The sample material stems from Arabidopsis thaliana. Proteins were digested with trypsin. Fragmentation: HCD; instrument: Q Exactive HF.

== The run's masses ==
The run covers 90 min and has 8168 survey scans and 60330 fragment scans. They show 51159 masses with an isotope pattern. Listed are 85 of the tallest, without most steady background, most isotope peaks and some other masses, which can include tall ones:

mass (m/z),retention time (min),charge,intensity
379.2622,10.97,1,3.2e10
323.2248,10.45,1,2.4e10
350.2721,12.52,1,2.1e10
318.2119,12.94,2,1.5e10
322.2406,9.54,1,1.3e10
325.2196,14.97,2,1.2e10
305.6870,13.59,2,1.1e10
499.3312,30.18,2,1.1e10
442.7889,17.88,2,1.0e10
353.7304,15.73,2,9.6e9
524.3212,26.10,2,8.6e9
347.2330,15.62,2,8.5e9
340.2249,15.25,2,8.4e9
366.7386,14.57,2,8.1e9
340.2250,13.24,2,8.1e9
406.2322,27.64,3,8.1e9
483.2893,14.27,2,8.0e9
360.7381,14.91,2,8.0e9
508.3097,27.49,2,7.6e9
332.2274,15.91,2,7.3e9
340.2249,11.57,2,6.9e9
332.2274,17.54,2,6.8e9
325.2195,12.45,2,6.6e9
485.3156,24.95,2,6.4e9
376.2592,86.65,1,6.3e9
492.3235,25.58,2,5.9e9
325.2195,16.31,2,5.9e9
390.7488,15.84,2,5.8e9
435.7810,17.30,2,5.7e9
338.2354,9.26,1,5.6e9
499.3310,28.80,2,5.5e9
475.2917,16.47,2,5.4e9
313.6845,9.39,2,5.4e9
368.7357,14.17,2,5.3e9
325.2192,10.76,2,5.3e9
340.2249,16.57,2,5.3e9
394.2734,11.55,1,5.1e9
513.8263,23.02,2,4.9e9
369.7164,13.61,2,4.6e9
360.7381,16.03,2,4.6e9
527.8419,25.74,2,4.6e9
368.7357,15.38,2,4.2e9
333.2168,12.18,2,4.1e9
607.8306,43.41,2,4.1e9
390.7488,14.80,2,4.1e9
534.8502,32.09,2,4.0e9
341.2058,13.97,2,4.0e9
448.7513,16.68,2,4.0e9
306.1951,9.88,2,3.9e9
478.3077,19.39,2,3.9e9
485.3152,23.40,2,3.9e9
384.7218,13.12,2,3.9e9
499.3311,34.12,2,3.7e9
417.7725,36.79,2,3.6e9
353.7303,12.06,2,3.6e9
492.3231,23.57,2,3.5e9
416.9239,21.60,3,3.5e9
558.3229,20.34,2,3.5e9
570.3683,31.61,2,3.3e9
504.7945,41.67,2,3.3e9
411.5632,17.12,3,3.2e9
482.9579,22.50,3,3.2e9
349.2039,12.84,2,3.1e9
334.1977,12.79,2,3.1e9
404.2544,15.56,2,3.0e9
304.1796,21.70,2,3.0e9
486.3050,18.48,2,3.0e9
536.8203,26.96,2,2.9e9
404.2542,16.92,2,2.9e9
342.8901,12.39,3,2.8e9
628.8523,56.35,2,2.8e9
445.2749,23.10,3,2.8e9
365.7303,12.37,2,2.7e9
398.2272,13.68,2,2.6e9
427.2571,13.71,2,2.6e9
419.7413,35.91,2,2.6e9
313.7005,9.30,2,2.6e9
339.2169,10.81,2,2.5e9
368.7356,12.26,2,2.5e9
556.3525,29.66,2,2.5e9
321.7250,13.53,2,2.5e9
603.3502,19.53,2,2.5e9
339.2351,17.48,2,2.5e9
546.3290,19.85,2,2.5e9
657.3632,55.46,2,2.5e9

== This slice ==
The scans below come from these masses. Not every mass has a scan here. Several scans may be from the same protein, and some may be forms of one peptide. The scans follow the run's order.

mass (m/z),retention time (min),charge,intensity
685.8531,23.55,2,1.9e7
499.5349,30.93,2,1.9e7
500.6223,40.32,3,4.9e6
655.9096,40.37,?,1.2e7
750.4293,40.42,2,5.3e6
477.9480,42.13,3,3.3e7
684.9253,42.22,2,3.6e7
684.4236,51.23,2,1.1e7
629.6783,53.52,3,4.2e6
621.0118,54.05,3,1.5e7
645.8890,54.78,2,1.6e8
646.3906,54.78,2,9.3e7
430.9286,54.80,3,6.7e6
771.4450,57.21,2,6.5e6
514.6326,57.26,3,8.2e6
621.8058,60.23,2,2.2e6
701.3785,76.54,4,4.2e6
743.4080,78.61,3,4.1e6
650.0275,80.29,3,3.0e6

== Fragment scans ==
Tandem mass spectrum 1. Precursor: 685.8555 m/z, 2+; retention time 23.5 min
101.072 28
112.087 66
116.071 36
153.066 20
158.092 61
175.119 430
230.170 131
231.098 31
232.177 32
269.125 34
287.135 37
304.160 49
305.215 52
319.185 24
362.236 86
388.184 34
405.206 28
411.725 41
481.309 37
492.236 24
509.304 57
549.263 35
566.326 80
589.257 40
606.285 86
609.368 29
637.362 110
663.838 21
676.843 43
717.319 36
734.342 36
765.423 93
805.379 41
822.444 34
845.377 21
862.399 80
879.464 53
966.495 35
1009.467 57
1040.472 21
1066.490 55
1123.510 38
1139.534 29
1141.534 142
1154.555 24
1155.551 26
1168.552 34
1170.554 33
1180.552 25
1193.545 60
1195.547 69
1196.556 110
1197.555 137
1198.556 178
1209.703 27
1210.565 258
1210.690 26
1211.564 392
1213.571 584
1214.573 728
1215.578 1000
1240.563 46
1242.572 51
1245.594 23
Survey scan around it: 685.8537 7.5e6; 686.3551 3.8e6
Top hit: [+304.2071]-GFGAQGGSTER - 99%
From: Nitrogen regulatory protein P-II homolog (GLB1, Q9ZST4)
Ion assignments:
| m/z | ion |
|---|---|
| 175.119 | y1 |
| 304.160 | y2 |
| 405.206 | y3 |
| 492.236 | y4 |
| 549.263 | y5 |
| 606.285 | y6 |
| 734.342 | y7 |
| 805.379 | y8 |
| 862.399 | y9 |
| 1009.467 | y10 |
| 362.236 | b1 |
| 509.304 | b2 |
| 566.326 | b3 |
| 637.362 | b4 |
| 765.423 | b5 |
| 822.444 | b6 |
| 879.464 | b7 |
| 966.495 | b8 |
| 158.092 | y1-17 |
| 287.135 | y2-17 |
| 388.184 | y3-17 |
| 589.257 | y6-17 |
| 717.319 | y7-17 |
| 845.377 | y9-17 |
| 481.309 | a2 |
| 609.368 | a4 |
| 676.843 | parent-18^2+ |
| 101.072 | immonium Q |
| 112.087 | immonium R-17 |
| 305.215 | whole tag |

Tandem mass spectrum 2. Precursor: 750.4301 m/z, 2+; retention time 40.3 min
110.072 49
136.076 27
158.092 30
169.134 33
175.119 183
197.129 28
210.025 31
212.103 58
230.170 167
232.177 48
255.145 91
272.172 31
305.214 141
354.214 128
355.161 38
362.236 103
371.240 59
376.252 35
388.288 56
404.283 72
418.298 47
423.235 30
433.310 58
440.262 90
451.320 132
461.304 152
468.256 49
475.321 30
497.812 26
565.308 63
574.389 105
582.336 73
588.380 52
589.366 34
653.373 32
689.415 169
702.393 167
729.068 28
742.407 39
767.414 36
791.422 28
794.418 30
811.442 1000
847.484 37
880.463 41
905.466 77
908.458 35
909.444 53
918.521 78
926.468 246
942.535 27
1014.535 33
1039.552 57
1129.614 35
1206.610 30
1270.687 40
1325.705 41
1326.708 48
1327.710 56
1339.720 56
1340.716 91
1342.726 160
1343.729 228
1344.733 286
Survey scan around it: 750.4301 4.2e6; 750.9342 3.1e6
Top hit: [+304.2071]-GVIN[+0.9840]GTAPNPVR - 99%
From: Epimerase family protein SDR39U1 homolog, chloroplastic (GC1, Q9SJU9)
Ion assignments:
| m/z | ion |
|---|---|
| 175.119 | y1 |
| 371.240 | y3 |
| 582.336 | y5 |
| 653.373 | y6 |
| 811.442 | y8 |
| 926.468 | y9 |
| 1039.552 | y10 |
| 362.236 | b1 |
| 461.304 | b2 |
| 574.389 | b3 |
| 689.415 | b4 |
| 847.484 | b6 |
| 918.521 | b7 |
| 1129.614 | b9 |
| 158.092 | y1-17 |
| 354.214 | y3-17 |
| 468.256 | y4-17 |
| 565.308 | y5-17 |
| 794.418 | y8-17 |
| 908.458 | y9-18 |
| 909.444 | y9-17 |
| 433.310 | a2 |
| 169.134 | int PV-28 |
| 197.129 | int PV |
| 212.103 | int PN |
| 305.214 | whole tag |

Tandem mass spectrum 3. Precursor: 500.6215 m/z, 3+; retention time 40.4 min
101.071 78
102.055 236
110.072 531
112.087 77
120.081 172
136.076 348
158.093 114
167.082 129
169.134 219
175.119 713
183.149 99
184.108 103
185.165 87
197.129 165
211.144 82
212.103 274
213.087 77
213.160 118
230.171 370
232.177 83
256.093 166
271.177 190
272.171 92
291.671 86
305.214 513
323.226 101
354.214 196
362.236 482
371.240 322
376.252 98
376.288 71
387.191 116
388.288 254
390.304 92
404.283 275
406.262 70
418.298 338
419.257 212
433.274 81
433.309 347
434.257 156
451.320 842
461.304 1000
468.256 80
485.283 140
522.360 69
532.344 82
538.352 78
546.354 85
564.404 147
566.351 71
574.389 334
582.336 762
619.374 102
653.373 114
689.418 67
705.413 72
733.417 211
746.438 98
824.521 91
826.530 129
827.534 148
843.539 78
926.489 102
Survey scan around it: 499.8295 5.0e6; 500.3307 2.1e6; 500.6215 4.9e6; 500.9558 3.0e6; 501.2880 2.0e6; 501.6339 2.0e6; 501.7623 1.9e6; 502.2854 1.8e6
The same neutral mass as scan 2, at another charge and at about the same time. Recurring here: scan 2's b1, b2, b3, b4, y1, y3, y5 and y6.
Top hit: [+304.2071]-GVIN[+0.9840]GTAPNPVR - 99%
From: Epimerase family protein SDR39U1 homolog, chloroplastic (GC1, Q9SJU9)
Ion assignments:
| m/z | ion |
|---|---|
| 175.119 | y1 |
| 371.240 | y3 |
| 485.283 | y4 |
| 582.336 | y5 |
| 291.671 | y5^2+ |
| 653.373 | y6 |
| 362.236 | b1 |
| 461.304 | b2 |
| 574.389 | b3 |
| 689.418 | b4 |
| 746.438 | b5 |
| 158.093 | y1-17 |
| 354.214 | y3-17 |
| 468.256 | y4-17 |
| 433.309 | a2 |
| 387.191 | int IN[+0.9840]GT |
| 112.087 | immonium R-17 |
| 305.214 | whole tag |

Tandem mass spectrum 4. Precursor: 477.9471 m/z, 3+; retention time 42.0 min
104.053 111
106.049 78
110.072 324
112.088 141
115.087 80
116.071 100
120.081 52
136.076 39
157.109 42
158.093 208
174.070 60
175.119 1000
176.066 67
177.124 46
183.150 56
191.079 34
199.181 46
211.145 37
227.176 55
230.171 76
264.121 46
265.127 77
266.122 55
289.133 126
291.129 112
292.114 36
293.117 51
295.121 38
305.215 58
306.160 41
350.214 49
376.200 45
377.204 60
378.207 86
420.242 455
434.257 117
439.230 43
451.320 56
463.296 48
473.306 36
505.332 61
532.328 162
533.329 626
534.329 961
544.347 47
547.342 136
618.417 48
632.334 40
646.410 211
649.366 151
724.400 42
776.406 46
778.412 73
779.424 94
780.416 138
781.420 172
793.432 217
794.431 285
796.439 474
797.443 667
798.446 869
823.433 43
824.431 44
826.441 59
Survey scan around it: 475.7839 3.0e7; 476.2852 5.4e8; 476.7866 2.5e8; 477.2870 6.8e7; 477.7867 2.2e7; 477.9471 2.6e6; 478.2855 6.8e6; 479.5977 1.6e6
Top hit: [+304.2071]-ELVHPIYTR - 95%
From: F17A17.37 protein (ATHA2-1, Q9SFB1)
Ion assignments:
| m/z | ion |
|---|---|
| 175.119 | y1 |
| 439.230 | y3 |
| 649.366 | y5 |
| 434.257 | b1 |
| 547.342 | b2 |
| 646.410 | b3 |
| 157.109 | y1-18 |
| 158.093 | y1-17 |
| 632.334 | y5-17 |
| 618.417 | a3 |
| 110.072 | immonium H |
| 112.088 | immonium R-17 |
| 136.076 | immonium Y |
| 305.215 | whole tag |

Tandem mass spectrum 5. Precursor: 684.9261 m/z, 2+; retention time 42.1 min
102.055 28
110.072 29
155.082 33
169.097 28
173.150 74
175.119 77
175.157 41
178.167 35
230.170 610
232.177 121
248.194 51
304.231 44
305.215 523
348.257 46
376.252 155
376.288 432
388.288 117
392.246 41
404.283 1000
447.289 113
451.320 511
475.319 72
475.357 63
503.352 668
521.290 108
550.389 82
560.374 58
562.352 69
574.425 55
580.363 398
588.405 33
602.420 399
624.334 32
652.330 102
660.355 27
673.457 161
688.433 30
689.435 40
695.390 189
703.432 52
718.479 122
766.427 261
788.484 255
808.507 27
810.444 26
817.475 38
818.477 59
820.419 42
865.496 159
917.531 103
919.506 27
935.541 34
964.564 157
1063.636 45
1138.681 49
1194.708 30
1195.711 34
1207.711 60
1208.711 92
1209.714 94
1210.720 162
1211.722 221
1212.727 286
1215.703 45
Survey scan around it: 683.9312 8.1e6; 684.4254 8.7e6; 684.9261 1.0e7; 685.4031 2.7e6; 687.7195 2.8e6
Top hit: [+304.2071]-VVVADEK[+304.2071] with an M+1 precursor - 99%
From: Small ribosomal subunit protein bS16cy (RPS16-1, O65686)
Ion assignments:
| m/z | ion |
|---|---|
| 451.320 | y1 |
| 580.363 | y2 |
| 695.390 | y3 |
| 766.427 | y4 |
| 865.496 | y5 |
| 964.564 | y6 |
| 404.283 | b1 |
| 503.352 | b2 |
| 602.420 | b3 |
| 673.457 | b4 |
| 788.484 | b5 |
| 917.531 | b6 |
| 562.352 | y2-18 |
| 376.288 | a1 |
| 475.357 | a2 |
| 574.425 | a3 |
| 102.055 | immonium E |
| 305.215 | whole tag |

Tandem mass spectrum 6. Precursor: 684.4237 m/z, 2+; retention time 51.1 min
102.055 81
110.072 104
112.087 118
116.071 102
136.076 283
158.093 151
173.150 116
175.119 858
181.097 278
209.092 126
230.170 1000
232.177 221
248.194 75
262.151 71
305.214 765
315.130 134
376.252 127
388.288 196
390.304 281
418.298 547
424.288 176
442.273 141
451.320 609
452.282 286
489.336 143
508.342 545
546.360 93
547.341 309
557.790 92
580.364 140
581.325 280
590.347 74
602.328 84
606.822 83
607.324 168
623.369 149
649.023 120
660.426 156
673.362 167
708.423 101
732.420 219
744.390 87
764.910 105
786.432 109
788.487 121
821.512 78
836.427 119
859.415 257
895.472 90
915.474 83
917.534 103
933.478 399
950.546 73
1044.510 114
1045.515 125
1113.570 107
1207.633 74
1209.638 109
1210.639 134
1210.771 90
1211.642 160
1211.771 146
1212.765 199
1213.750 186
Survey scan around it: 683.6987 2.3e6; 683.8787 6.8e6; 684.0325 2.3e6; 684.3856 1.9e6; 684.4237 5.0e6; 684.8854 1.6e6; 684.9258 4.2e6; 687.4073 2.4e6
Top hit: unassigned

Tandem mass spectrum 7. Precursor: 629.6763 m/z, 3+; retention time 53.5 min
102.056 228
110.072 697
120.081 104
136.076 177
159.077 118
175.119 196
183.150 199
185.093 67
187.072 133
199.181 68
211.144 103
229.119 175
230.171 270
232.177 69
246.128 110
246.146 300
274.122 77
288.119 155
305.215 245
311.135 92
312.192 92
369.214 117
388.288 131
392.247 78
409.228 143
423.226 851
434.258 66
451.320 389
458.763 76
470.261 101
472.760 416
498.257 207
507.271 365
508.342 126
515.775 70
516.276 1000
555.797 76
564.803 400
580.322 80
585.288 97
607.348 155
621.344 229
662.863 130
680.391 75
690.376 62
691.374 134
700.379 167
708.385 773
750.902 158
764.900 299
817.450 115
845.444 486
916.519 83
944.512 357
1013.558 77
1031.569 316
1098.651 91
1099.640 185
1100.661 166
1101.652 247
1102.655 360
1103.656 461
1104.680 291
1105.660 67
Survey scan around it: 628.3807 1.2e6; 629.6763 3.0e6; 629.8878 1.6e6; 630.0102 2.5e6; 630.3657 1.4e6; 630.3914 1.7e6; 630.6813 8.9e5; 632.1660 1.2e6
Top hit: [+304.2071]-STSQHVSPITGEILN - 99%
From: Small ribosomal subunit protein bS16cy (RPS16-1, O65686)
Ion assignments:
| m/z | ion |
|---|---|
| 246.146 | y2 |
| 392.247 | b1 |
| 580.322 | b3 |
| 708.385 | b4 |
| 845.444 | b5 |
| 423.226 | b5^2+ |
| 944.512 | b6 |
| 472.760 | b6^2+ |
| 516.276 | b7^2+ |
| 564.803 | b8^2+ |
| 621.344 | b9^2+ |
| 700.379 | b11^2+ |
| 764.900 | b12^2+ |
| 229.119 | y2-17 |
| 470.261 | y4-18 |
| 690.376 | b4-18 |
| 507.271 | b7-18^2+ |
| 555.797 | b8-18^2+ |
| 662.863 | b10-18^2+ |
| 691.374 | b11-18^2+ |
| 680.391 | a4 |
| 817.450 | a5 |
| 916.519 | a6 |
| 159.077 | int TG |
| 183.150 | int PI-28 |
| 185.093 | int SP |
| 187.072 | int GE |
| 211.144 | int PI |
| 288.119 | int TGE |
| 312.192 | int PIT |
| 369.214 | int PITG |
| 498.257 | int PITGE |
| 102.056 | immonium E |
| 110.072 | immonium H |
| 305.215 | whole tag |

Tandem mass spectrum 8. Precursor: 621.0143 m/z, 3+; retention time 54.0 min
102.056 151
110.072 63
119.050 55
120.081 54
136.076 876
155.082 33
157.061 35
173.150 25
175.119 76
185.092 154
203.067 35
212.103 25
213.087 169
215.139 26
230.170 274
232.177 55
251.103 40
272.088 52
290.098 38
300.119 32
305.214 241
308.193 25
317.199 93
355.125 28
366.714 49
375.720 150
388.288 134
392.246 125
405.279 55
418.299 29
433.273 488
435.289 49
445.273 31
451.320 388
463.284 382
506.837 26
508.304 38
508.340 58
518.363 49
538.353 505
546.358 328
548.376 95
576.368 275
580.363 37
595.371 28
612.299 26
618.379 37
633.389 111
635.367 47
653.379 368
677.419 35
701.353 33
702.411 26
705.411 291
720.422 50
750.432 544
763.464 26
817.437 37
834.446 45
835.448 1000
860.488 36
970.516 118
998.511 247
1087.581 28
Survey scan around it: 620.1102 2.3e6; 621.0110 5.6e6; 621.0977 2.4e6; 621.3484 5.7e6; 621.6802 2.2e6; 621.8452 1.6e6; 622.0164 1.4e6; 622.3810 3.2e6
Top hit: [+304.2071]-QISSDYIPDSK[+304.2071] - 99%
From: Nitrogen regulatory protein P-II homolog (GLB1, Q9ZST4)
Ion assignments:
| m/z | ion |
|---|---|
| 451.320 | y1 |
| 538.353 | y2 |
| 653.379 | y3 |
| 750.432 | y4 |
| 375.720 | y4^2+ |
| 433.273 | b1 |
| 546.358 | b2 |
| 633.389 | b3 |
| 720.422 | b4 |
| 835.448 | b5 |
| 998.511 | b6 |
| 635.367 | y3-18 |
| 366.714 | y4-18^2+ |
| 702.411 | b4-18 |
| 817.437 | b5-18 |
| 405.279 | a1 |
| 518.363 | a2 |
| 970.516 | a6 |
| 185.092 | int PD-28 |
| 203.067 | int SD |
| 213.087 | int PD |
| 272.088 | int SSD-18 |
| 290.098 | int SSD |
| 300.119 | int PDS |
| 136.076 | immonium Y |
| 305.214 | whole tag |

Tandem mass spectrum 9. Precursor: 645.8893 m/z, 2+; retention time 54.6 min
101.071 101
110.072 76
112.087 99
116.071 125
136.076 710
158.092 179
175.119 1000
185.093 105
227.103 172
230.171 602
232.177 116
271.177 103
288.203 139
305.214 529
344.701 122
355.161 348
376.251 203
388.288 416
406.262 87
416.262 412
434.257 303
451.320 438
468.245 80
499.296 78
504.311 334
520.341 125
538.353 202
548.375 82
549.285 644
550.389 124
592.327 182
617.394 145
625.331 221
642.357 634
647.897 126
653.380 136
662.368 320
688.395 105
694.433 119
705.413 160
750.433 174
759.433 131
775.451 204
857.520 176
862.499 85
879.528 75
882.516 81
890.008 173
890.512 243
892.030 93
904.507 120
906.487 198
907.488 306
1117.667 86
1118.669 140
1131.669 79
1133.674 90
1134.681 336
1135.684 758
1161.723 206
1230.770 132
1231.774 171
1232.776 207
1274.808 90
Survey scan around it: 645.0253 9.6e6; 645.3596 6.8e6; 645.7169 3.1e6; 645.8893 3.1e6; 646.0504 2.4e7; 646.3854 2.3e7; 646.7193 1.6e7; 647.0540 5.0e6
Top hit: [+304.2071]-ESAIAQVIR - 98%
From: F17A17.37 protein (ATHA2-1, Q9SFB1)
Ion assignments:
| m/z | ion |
|---|---|
| 175.119 | y1 |
| 288.203 | y2 |
| 857.520 | y8 |
| 434.257 | b1 |
| 592.327 | b3 |
| 705.413 | b4 |
| 904.507 | b6 |
| 158.092 | y1-17 |
| 271.177 | y2-17 |
| 406.262 | a1 |
| 101.071 | immonium Q |
| 112.087 | immonium R-17 |
| 305.214 | whole tag |
Probable second peptide in the scan: [+304.2071]-EDLLSK[+304.2071]PEQIR, charge 3, m/z 646.05; its peaks: y3 416.262, b2 549.285, y5 642.357, b3 662.368, b4 775.451

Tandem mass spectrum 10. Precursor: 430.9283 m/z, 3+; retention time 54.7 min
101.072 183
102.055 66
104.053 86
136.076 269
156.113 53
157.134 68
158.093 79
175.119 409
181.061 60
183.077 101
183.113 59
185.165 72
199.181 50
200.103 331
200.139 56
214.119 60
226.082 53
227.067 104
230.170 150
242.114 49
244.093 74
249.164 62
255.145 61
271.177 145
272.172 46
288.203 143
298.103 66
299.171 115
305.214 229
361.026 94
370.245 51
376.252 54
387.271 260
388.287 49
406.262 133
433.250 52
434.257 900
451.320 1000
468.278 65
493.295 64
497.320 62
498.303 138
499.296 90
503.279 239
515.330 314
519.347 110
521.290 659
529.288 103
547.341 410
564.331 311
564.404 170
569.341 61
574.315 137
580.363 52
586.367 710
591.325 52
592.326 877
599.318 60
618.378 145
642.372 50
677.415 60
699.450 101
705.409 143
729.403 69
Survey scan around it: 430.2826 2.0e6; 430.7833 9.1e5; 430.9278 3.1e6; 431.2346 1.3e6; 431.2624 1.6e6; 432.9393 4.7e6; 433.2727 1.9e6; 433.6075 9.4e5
Same neutral mass as scan 9, at another charge and at about the same time. Recurring here: that scan's b1, b3, b4, y1 and y2.
Top hit: [+304.2071]-ESAIAQVIR - 99%
From: F17A17.37 protein (ATHA2-1, Q9SFB1)
Ion assignments:
| m/z | ion |
|---|---|
| 175.119 | y1 |
| 288.203 | y2 |
| 387.271 | y3 |
| 515.330 | y4 |
| 586.367 | y5 |
| 699.450 | y6 |
| 434.257 | b1 |
| 521.290 | b2 |
| 592.326 | b3 |
| 705.409 | b4 |
| 158.093 | y1-17 |
| 271.177 | y2-17 |
| 370.245 | y3-17 |
| 497.320 | y4-18 |
| 498.303 | y4-17 |
| 569.341 | y5-17 |
| 503.279 | b2-18 |
| 574.315 | b3-18 |
| 406.262 | a1 |
| 493.295 | a2 |
| 564.331 | a3 |
| 677.415 | a4 |
| 200.103 | int AQ |
| 299.171 | int AQV |
| 101.072 | immonium Q |
| 102.055 | immonium E |
| 305.214 | whole tag |

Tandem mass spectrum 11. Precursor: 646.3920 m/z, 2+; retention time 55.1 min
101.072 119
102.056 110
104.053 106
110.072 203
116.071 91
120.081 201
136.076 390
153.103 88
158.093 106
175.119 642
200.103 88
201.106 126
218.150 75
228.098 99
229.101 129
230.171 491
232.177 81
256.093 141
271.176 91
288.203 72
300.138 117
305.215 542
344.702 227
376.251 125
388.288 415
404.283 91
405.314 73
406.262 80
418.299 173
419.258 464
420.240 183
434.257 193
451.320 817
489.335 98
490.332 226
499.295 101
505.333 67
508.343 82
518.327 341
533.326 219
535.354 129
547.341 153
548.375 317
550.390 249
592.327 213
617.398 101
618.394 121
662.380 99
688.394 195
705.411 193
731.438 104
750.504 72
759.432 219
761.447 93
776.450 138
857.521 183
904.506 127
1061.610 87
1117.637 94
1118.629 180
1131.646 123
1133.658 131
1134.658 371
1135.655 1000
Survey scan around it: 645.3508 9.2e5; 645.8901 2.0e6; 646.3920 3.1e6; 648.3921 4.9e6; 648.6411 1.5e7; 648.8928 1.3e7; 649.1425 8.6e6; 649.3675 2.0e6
Top hit: [+304.2071]-ESAIAQVIR with an M+1 precursor - 99%
From: F17A17.37 protein (ATHA2-1, Q9SFB1)
Ion assignments:
| m/z | ion |
|---|---|
| 175.119 | y1 |
| 288.203 | y2 |
| 857.521 | y8 |
| 434.257 | b1 |
| 592.327 | b3 |
| 705.411 | b4 |
| 776.450 | b5 |
| 904.506 | b6 |
| 158.093 | y1-17 |
| 271.176 | y2-17 |
| 406.262 | a1 |
| 101.072 | immonium Q |
| 102.056 | immonium E |
| 305.215 | whole tag |

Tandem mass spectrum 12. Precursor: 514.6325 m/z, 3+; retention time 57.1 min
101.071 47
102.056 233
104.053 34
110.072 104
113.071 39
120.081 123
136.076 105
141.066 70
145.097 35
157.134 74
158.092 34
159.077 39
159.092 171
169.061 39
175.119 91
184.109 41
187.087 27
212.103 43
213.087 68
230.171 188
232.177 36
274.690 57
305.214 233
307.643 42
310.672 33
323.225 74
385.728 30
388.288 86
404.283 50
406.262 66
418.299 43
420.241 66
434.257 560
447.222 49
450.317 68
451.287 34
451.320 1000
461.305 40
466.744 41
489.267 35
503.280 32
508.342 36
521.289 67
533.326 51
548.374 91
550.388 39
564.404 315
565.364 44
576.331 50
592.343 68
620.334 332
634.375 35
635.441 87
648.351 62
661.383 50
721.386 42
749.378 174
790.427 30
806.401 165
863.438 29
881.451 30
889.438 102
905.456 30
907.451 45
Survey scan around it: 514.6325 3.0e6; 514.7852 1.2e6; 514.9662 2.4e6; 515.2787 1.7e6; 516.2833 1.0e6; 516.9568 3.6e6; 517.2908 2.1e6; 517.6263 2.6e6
Top hit: [+304.2071]-EWEGTALK[+304.2071] - 99%
From: Epimerase family protein SDR39U1 homolog, chloroplastic (GC1, Q9SJU9)
Ion assignments:
| m/z | ion |
|---|---|
| 451.320 | y1 |
| 564.404 | y2 |
| 635.441 | y3 |
| 434.257 | b1 |
| 620.334 | b2 |
| 749.378 | b3 |
| 806.401 | b4 |
| 907.451 | b5 |
| 889.438 | b5-18 |
| 406.262 | a1 |
| 592.343 | a2 |
| 721.386 | a3 |
| 141.066 | int GT-18 |
| 159.077 | int GT |
| 102.056 | immonium E |
| 159.092 | immonium W |
| 305.214 | whole tag |

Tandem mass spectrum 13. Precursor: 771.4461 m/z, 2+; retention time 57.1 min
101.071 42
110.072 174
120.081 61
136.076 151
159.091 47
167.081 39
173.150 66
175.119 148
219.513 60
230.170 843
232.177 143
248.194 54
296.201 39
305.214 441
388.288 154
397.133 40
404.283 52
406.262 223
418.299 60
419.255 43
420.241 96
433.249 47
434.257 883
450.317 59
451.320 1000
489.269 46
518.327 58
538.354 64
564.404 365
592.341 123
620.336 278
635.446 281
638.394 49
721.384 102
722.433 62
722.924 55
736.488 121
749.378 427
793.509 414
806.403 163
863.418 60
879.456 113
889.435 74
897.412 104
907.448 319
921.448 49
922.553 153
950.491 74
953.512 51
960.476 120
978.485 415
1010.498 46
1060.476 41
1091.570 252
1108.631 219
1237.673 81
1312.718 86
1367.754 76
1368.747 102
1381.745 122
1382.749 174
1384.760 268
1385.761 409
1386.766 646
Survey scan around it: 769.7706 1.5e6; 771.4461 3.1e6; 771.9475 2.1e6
Same neutral mass as scan 12, in a different charge state and at about the same time. Shared peaks include scan 12's b1, b2, b3, b4, b5, y1, y2 and y3.
Top hit: [+304.2071]-EWEGTALK[+304.2071] - 99%
From: Epimerase family protein SDR39U1 homolog, chloroplastic (GC1, Q9SJU9)
Ion assignments:
| m/z | ion |
|---|---|
| 451.320 | y1 |
| 564.404 | y2 |
| 635.446 | y3 |
| 736.488 | y4 |
| 793.509 | y5 |
| 922.553 | y6 |
| 1108.631 | y7 |
| 434.257 | b1 |
| 620.336 | b2 |
| 749.378 | b3 |
| 806.403 | b4 |
| 907.448 | b5 |
| 978.485 | b6 |
| 1091.570 | b7 |
| 889.435 | b5-18 |
| 960.476 | b6-18 |
| 406.262 | a1 |
| 592.341 | a2 |
| 721.384 | a3 |
| 879.456 | a5 |
| 950.491 | a6 |
| 159.091 | immonium W |
| 305.214 | whole tag |

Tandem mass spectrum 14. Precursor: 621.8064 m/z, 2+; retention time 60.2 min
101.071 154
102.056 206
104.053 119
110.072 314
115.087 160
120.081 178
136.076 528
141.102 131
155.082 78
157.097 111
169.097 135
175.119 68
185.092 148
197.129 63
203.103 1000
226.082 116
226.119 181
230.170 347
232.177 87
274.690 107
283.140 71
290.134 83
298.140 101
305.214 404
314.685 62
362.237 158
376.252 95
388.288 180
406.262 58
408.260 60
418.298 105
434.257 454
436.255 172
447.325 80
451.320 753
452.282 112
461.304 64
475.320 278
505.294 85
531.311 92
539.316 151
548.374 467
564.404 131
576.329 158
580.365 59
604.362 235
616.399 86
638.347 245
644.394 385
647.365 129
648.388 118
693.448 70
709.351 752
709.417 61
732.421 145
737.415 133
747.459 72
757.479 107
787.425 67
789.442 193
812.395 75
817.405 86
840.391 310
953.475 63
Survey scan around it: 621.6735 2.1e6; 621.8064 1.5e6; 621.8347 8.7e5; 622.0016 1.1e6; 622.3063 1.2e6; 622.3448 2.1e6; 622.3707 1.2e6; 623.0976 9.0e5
Top hit: [+304.2071]-MTGDMLSPS - 98%
From: Nitrogen regulatory protein P-II homolog (GLB1, Q9ZST4)
Ion assignments:
| m/z | ion |
|---|---|
| 203.103 | y2 |
| 290.134 | y3 |
| 436.255 | b1 |
| 709.351 | b4 |
| 840.391 | b5 |
| 953.475 | b6 |
| 185.092 | y2-18 |
| 408.260 | a1 |
| 812.395 | a5 |
| 104.053 | immonium M |
| 305.214 | whole tag |

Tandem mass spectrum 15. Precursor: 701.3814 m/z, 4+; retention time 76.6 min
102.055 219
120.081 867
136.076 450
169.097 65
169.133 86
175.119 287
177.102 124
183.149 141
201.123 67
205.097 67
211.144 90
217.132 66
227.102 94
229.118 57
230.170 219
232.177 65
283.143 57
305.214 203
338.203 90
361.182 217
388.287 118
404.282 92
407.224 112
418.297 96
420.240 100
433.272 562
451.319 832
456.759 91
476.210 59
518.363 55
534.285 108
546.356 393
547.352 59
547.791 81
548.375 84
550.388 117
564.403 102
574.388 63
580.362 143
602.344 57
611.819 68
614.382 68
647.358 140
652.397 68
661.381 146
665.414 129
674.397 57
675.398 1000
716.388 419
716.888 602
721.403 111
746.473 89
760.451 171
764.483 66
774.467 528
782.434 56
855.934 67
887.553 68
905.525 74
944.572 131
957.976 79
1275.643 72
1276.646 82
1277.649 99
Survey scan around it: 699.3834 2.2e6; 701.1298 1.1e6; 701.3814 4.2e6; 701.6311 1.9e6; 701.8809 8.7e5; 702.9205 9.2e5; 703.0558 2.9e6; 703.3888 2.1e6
Top hit: [+304.2071]-QIEVLGFYDPLQGK[+304.2071]EDADR with an M+1 precursor - 99%
From: Small ribosomal subunit protein bS16cy (RPS16-1, O65686)
Ion assignments:
| m/z | ion |
|---|---|
| 175.119 | y1 |
| 361.182 | y3 |
| 476.210 | y4 |
| 547.791 | y7^2+ |
| 611.819 | y8^2+ |
| 716.888 | y10^2+ |
| 855.934 | y12^2+ |
| 957.976 | y14^2+ |
| 433.272 | b1 |
| 546.356 | b2 |
| 675.398 | b3 |
| 774.467 | b4 |
| 887.553 | b5 |
| 944.572 | b6 |
| 518.363 | a2 |
| 746.473 | a4 |
| 177.102 | int GF-28 |
| 183.149 | int PL-28 |
| 201.123 | int EV-28 |
| 205.097 | int GF |
| 211.144 | int PL |
| 229.118 | int EV |
| 102.055 | immonium E |
| 120.081 | immonium F |
| 136.076 | immonium Y |
| 305.214 | whole tag |

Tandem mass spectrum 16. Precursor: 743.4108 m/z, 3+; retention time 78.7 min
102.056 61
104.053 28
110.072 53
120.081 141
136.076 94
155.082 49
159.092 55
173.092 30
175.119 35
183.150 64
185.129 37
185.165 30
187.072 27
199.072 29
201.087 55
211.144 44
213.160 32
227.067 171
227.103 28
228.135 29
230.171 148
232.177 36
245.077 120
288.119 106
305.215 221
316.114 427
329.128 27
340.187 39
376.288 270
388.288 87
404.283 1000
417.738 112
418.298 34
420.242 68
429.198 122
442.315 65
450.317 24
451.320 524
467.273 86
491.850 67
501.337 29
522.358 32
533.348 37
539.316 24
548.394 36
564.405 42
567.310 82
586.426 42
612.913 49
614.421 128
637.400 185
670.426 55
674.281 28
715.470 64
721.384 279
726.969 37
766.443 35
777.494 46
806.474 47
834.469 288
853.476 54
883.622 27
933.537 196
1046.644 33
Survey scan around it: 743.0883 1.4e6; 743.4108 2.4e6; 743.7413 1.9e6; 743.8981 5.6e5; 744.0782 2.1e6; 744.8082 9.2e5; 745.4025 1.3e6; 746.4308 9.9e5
Top hit: [+304.2071]-DFPGIVIAEESEWK[+304.2071] - 99%
From: Epimerase family protein SDR39U1 homolog, chloroplastic (GC1, Q9SJU9)
Ion assignments:
| m/z | ion |
|---|---|
| 451.320 | y1 |
| 637.400 | y2 |
| 766.443 | y3 |
| 853.476 | y4 |
| 420.242 | b1 |
| 567.310 | b2 |
| 721.384 | b4 |
| 834.469 | b5 |
| 933.537 | b6 |
| 539.316 | a2 |
| 806.474 | a5 |
| 102.056 | immonium E |
| 120.081 | immonium F |
| 159.092 | immonium W |
| 305.215 | whole tag |

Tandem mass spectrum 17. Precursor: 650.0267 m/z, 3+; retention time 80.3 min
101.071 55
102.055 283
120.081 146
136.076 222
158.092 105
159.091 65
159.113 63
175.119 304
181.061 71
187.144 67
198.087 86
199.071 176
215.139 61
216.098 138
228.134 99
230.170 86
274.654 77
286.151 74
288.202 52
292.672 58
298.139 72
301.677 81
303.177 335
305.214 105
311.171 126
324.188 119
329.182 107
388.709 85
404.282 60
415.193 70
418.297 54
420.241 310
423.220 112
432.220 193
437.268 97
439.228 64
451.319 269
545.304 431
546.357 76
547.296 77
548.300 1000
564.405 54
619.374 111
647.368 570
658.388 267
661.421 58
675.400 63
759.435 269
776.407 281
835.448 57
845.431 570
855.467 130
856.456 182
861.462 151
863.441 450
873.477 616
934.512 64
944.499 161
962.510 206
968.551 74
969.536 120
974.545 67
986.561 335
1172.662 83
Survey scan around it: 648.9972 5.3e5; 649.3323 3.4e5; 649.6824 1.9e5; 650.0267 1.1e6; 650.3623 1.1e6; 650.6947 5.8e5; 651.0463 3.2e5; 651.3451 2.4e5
Top hit: [+304.2071]-DQVESVINTIIEGAR - 99%
From: Nitrogen regulatory protein P-II homolog (GLB1, Q9ZST4)
Ion assignments:
| m/z | ion |
|---|---|
| 175.119 | y1 |
| 303.177 | y3 |
| 432.220 | y4 |
| 545.304 | y5 |
| 658.388 | y6 |
| 759.435 | y7 |
| 873.477 | y8 |
| 986.561 | y9 |
| 1172.662 | y11 |
| 420.241 | b1 |
| 548.300 | b2 |
| 647.368 | b3 |
| 776.407 | b4 |
| 863.441 | b5 |
| 962.510 | b6 |
| 158.092 | y1-17 |
| 286.151 | y3-17 |
| 415.193 | y4-17 |
| 855.467 | y8-18 |
| 856.456 | y8-17 |
| 968.551 | y9-18 |
| 969.536 | y9-17 |
| 845.431 | b5-18 |
| 944.499 | b6-18 |
| 619.374 | a3 |
| 835.448 | a5 |
| 934.512 | a6 |
| 187.144 | int TI-28 |
| 198.087 | int NT-18 |
| 215.139 | int TI |
| 216.098 | int NT |
| 228.134 | int QV |
| 311.171 | int INT-18 |
| 329.182 | int INT |
| 101.071 | immonium Q |
| 102.055 | immonium E |
| 305.214 | whole tag |

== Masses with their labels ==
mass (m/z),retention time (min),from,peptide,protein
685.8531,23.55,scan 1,[+304.2071]-GFGAQGGSTER,GLB1
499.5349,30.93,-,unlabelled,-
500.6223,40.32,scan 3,[+304.2071]-GVIN[+0.9840]GTAPNPVR,GC1
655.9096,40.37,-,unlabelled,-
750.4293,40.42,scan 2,[+304.2071]-GVIN[+0.9840]GTAPNPVR,GC1
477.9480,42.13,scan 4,[+304.2071]-ELVHPIYTR,ATHA2-1
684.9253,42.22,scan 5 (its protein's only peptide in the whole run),[+304.2071]-VVVADEK[+304.2071] with an M+1 precursor,RPS16-1 (rests on one peptide)
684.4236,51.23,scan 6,unlabelled,-
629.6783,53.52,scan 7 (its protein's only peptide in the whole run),[+304.2071]-STSQHVSPITGEILN,RPS16-1 (rests on one peptide)
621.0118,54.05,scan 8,[+304.2071]-QISSDYIPDSK[+304.2071],GLB1
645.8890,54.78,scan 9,[+304.2071]-ESAIAQVIR,ATHA2-1
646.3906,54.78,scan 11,[+304.2071]-ESAIAQVIR with an M+1 precursor,ATHA2-1
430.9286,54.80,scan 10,[+304.2071]-ESAIAQVIR,ATHA2-1
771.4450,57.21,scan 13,[+304.2071]-EWEGTALK[+304.2071],GC1
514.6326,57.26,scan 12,[+304.2071]-EWEGTALK[+304.2071],GC1
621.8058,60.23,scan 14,[+304.2071]-MTGDMLSPS,GLB1
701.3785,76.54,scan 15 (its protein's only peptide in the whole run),[+304.2071]-QIEVLGFYDPLQGK[+304.2071]EDADR with an M+1 precursor,RPS16-1 (rests on one peptide)
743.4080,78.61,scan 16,[+304.2071]-DFPGIVIAEESEWK[+304.2071],GC1
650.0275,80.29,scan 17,[+304.2071]-DQVESVINTIIEGAR,GLB1

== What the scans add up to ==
- Scans 1, 8, 14 and 17: 4 peptides of Nitrogen regulatory protein P-II homolog (GLB1, Q9ZST4). These scans cover residues 63-73, 108-118, 142-156 and 188-196 of its 196 residues.
- Scans 2, 3, 12, 13 and 16: 3 peptides of Epimerase family protein SDR39U1 homolog, chloroplastic (GC1, Q9SJU9). These scans cover residues 90-103, 193-200 and 268-279 of its 347 residues.
- Scans 4, 9, 10 and 11: 2 peptides of F17A17.37 protein (ATHA2-1, Q9SFB1). These scans cover residues 184-192 and 263-271 of its 365 residues.
- Scans 5, 7 and 15: 3 peptides of Small ribosomal subunit protein bS16cy (RPS16-1, O65686). These scans cover residues 20-26, 33-51 and 99-113 of its 113 residues.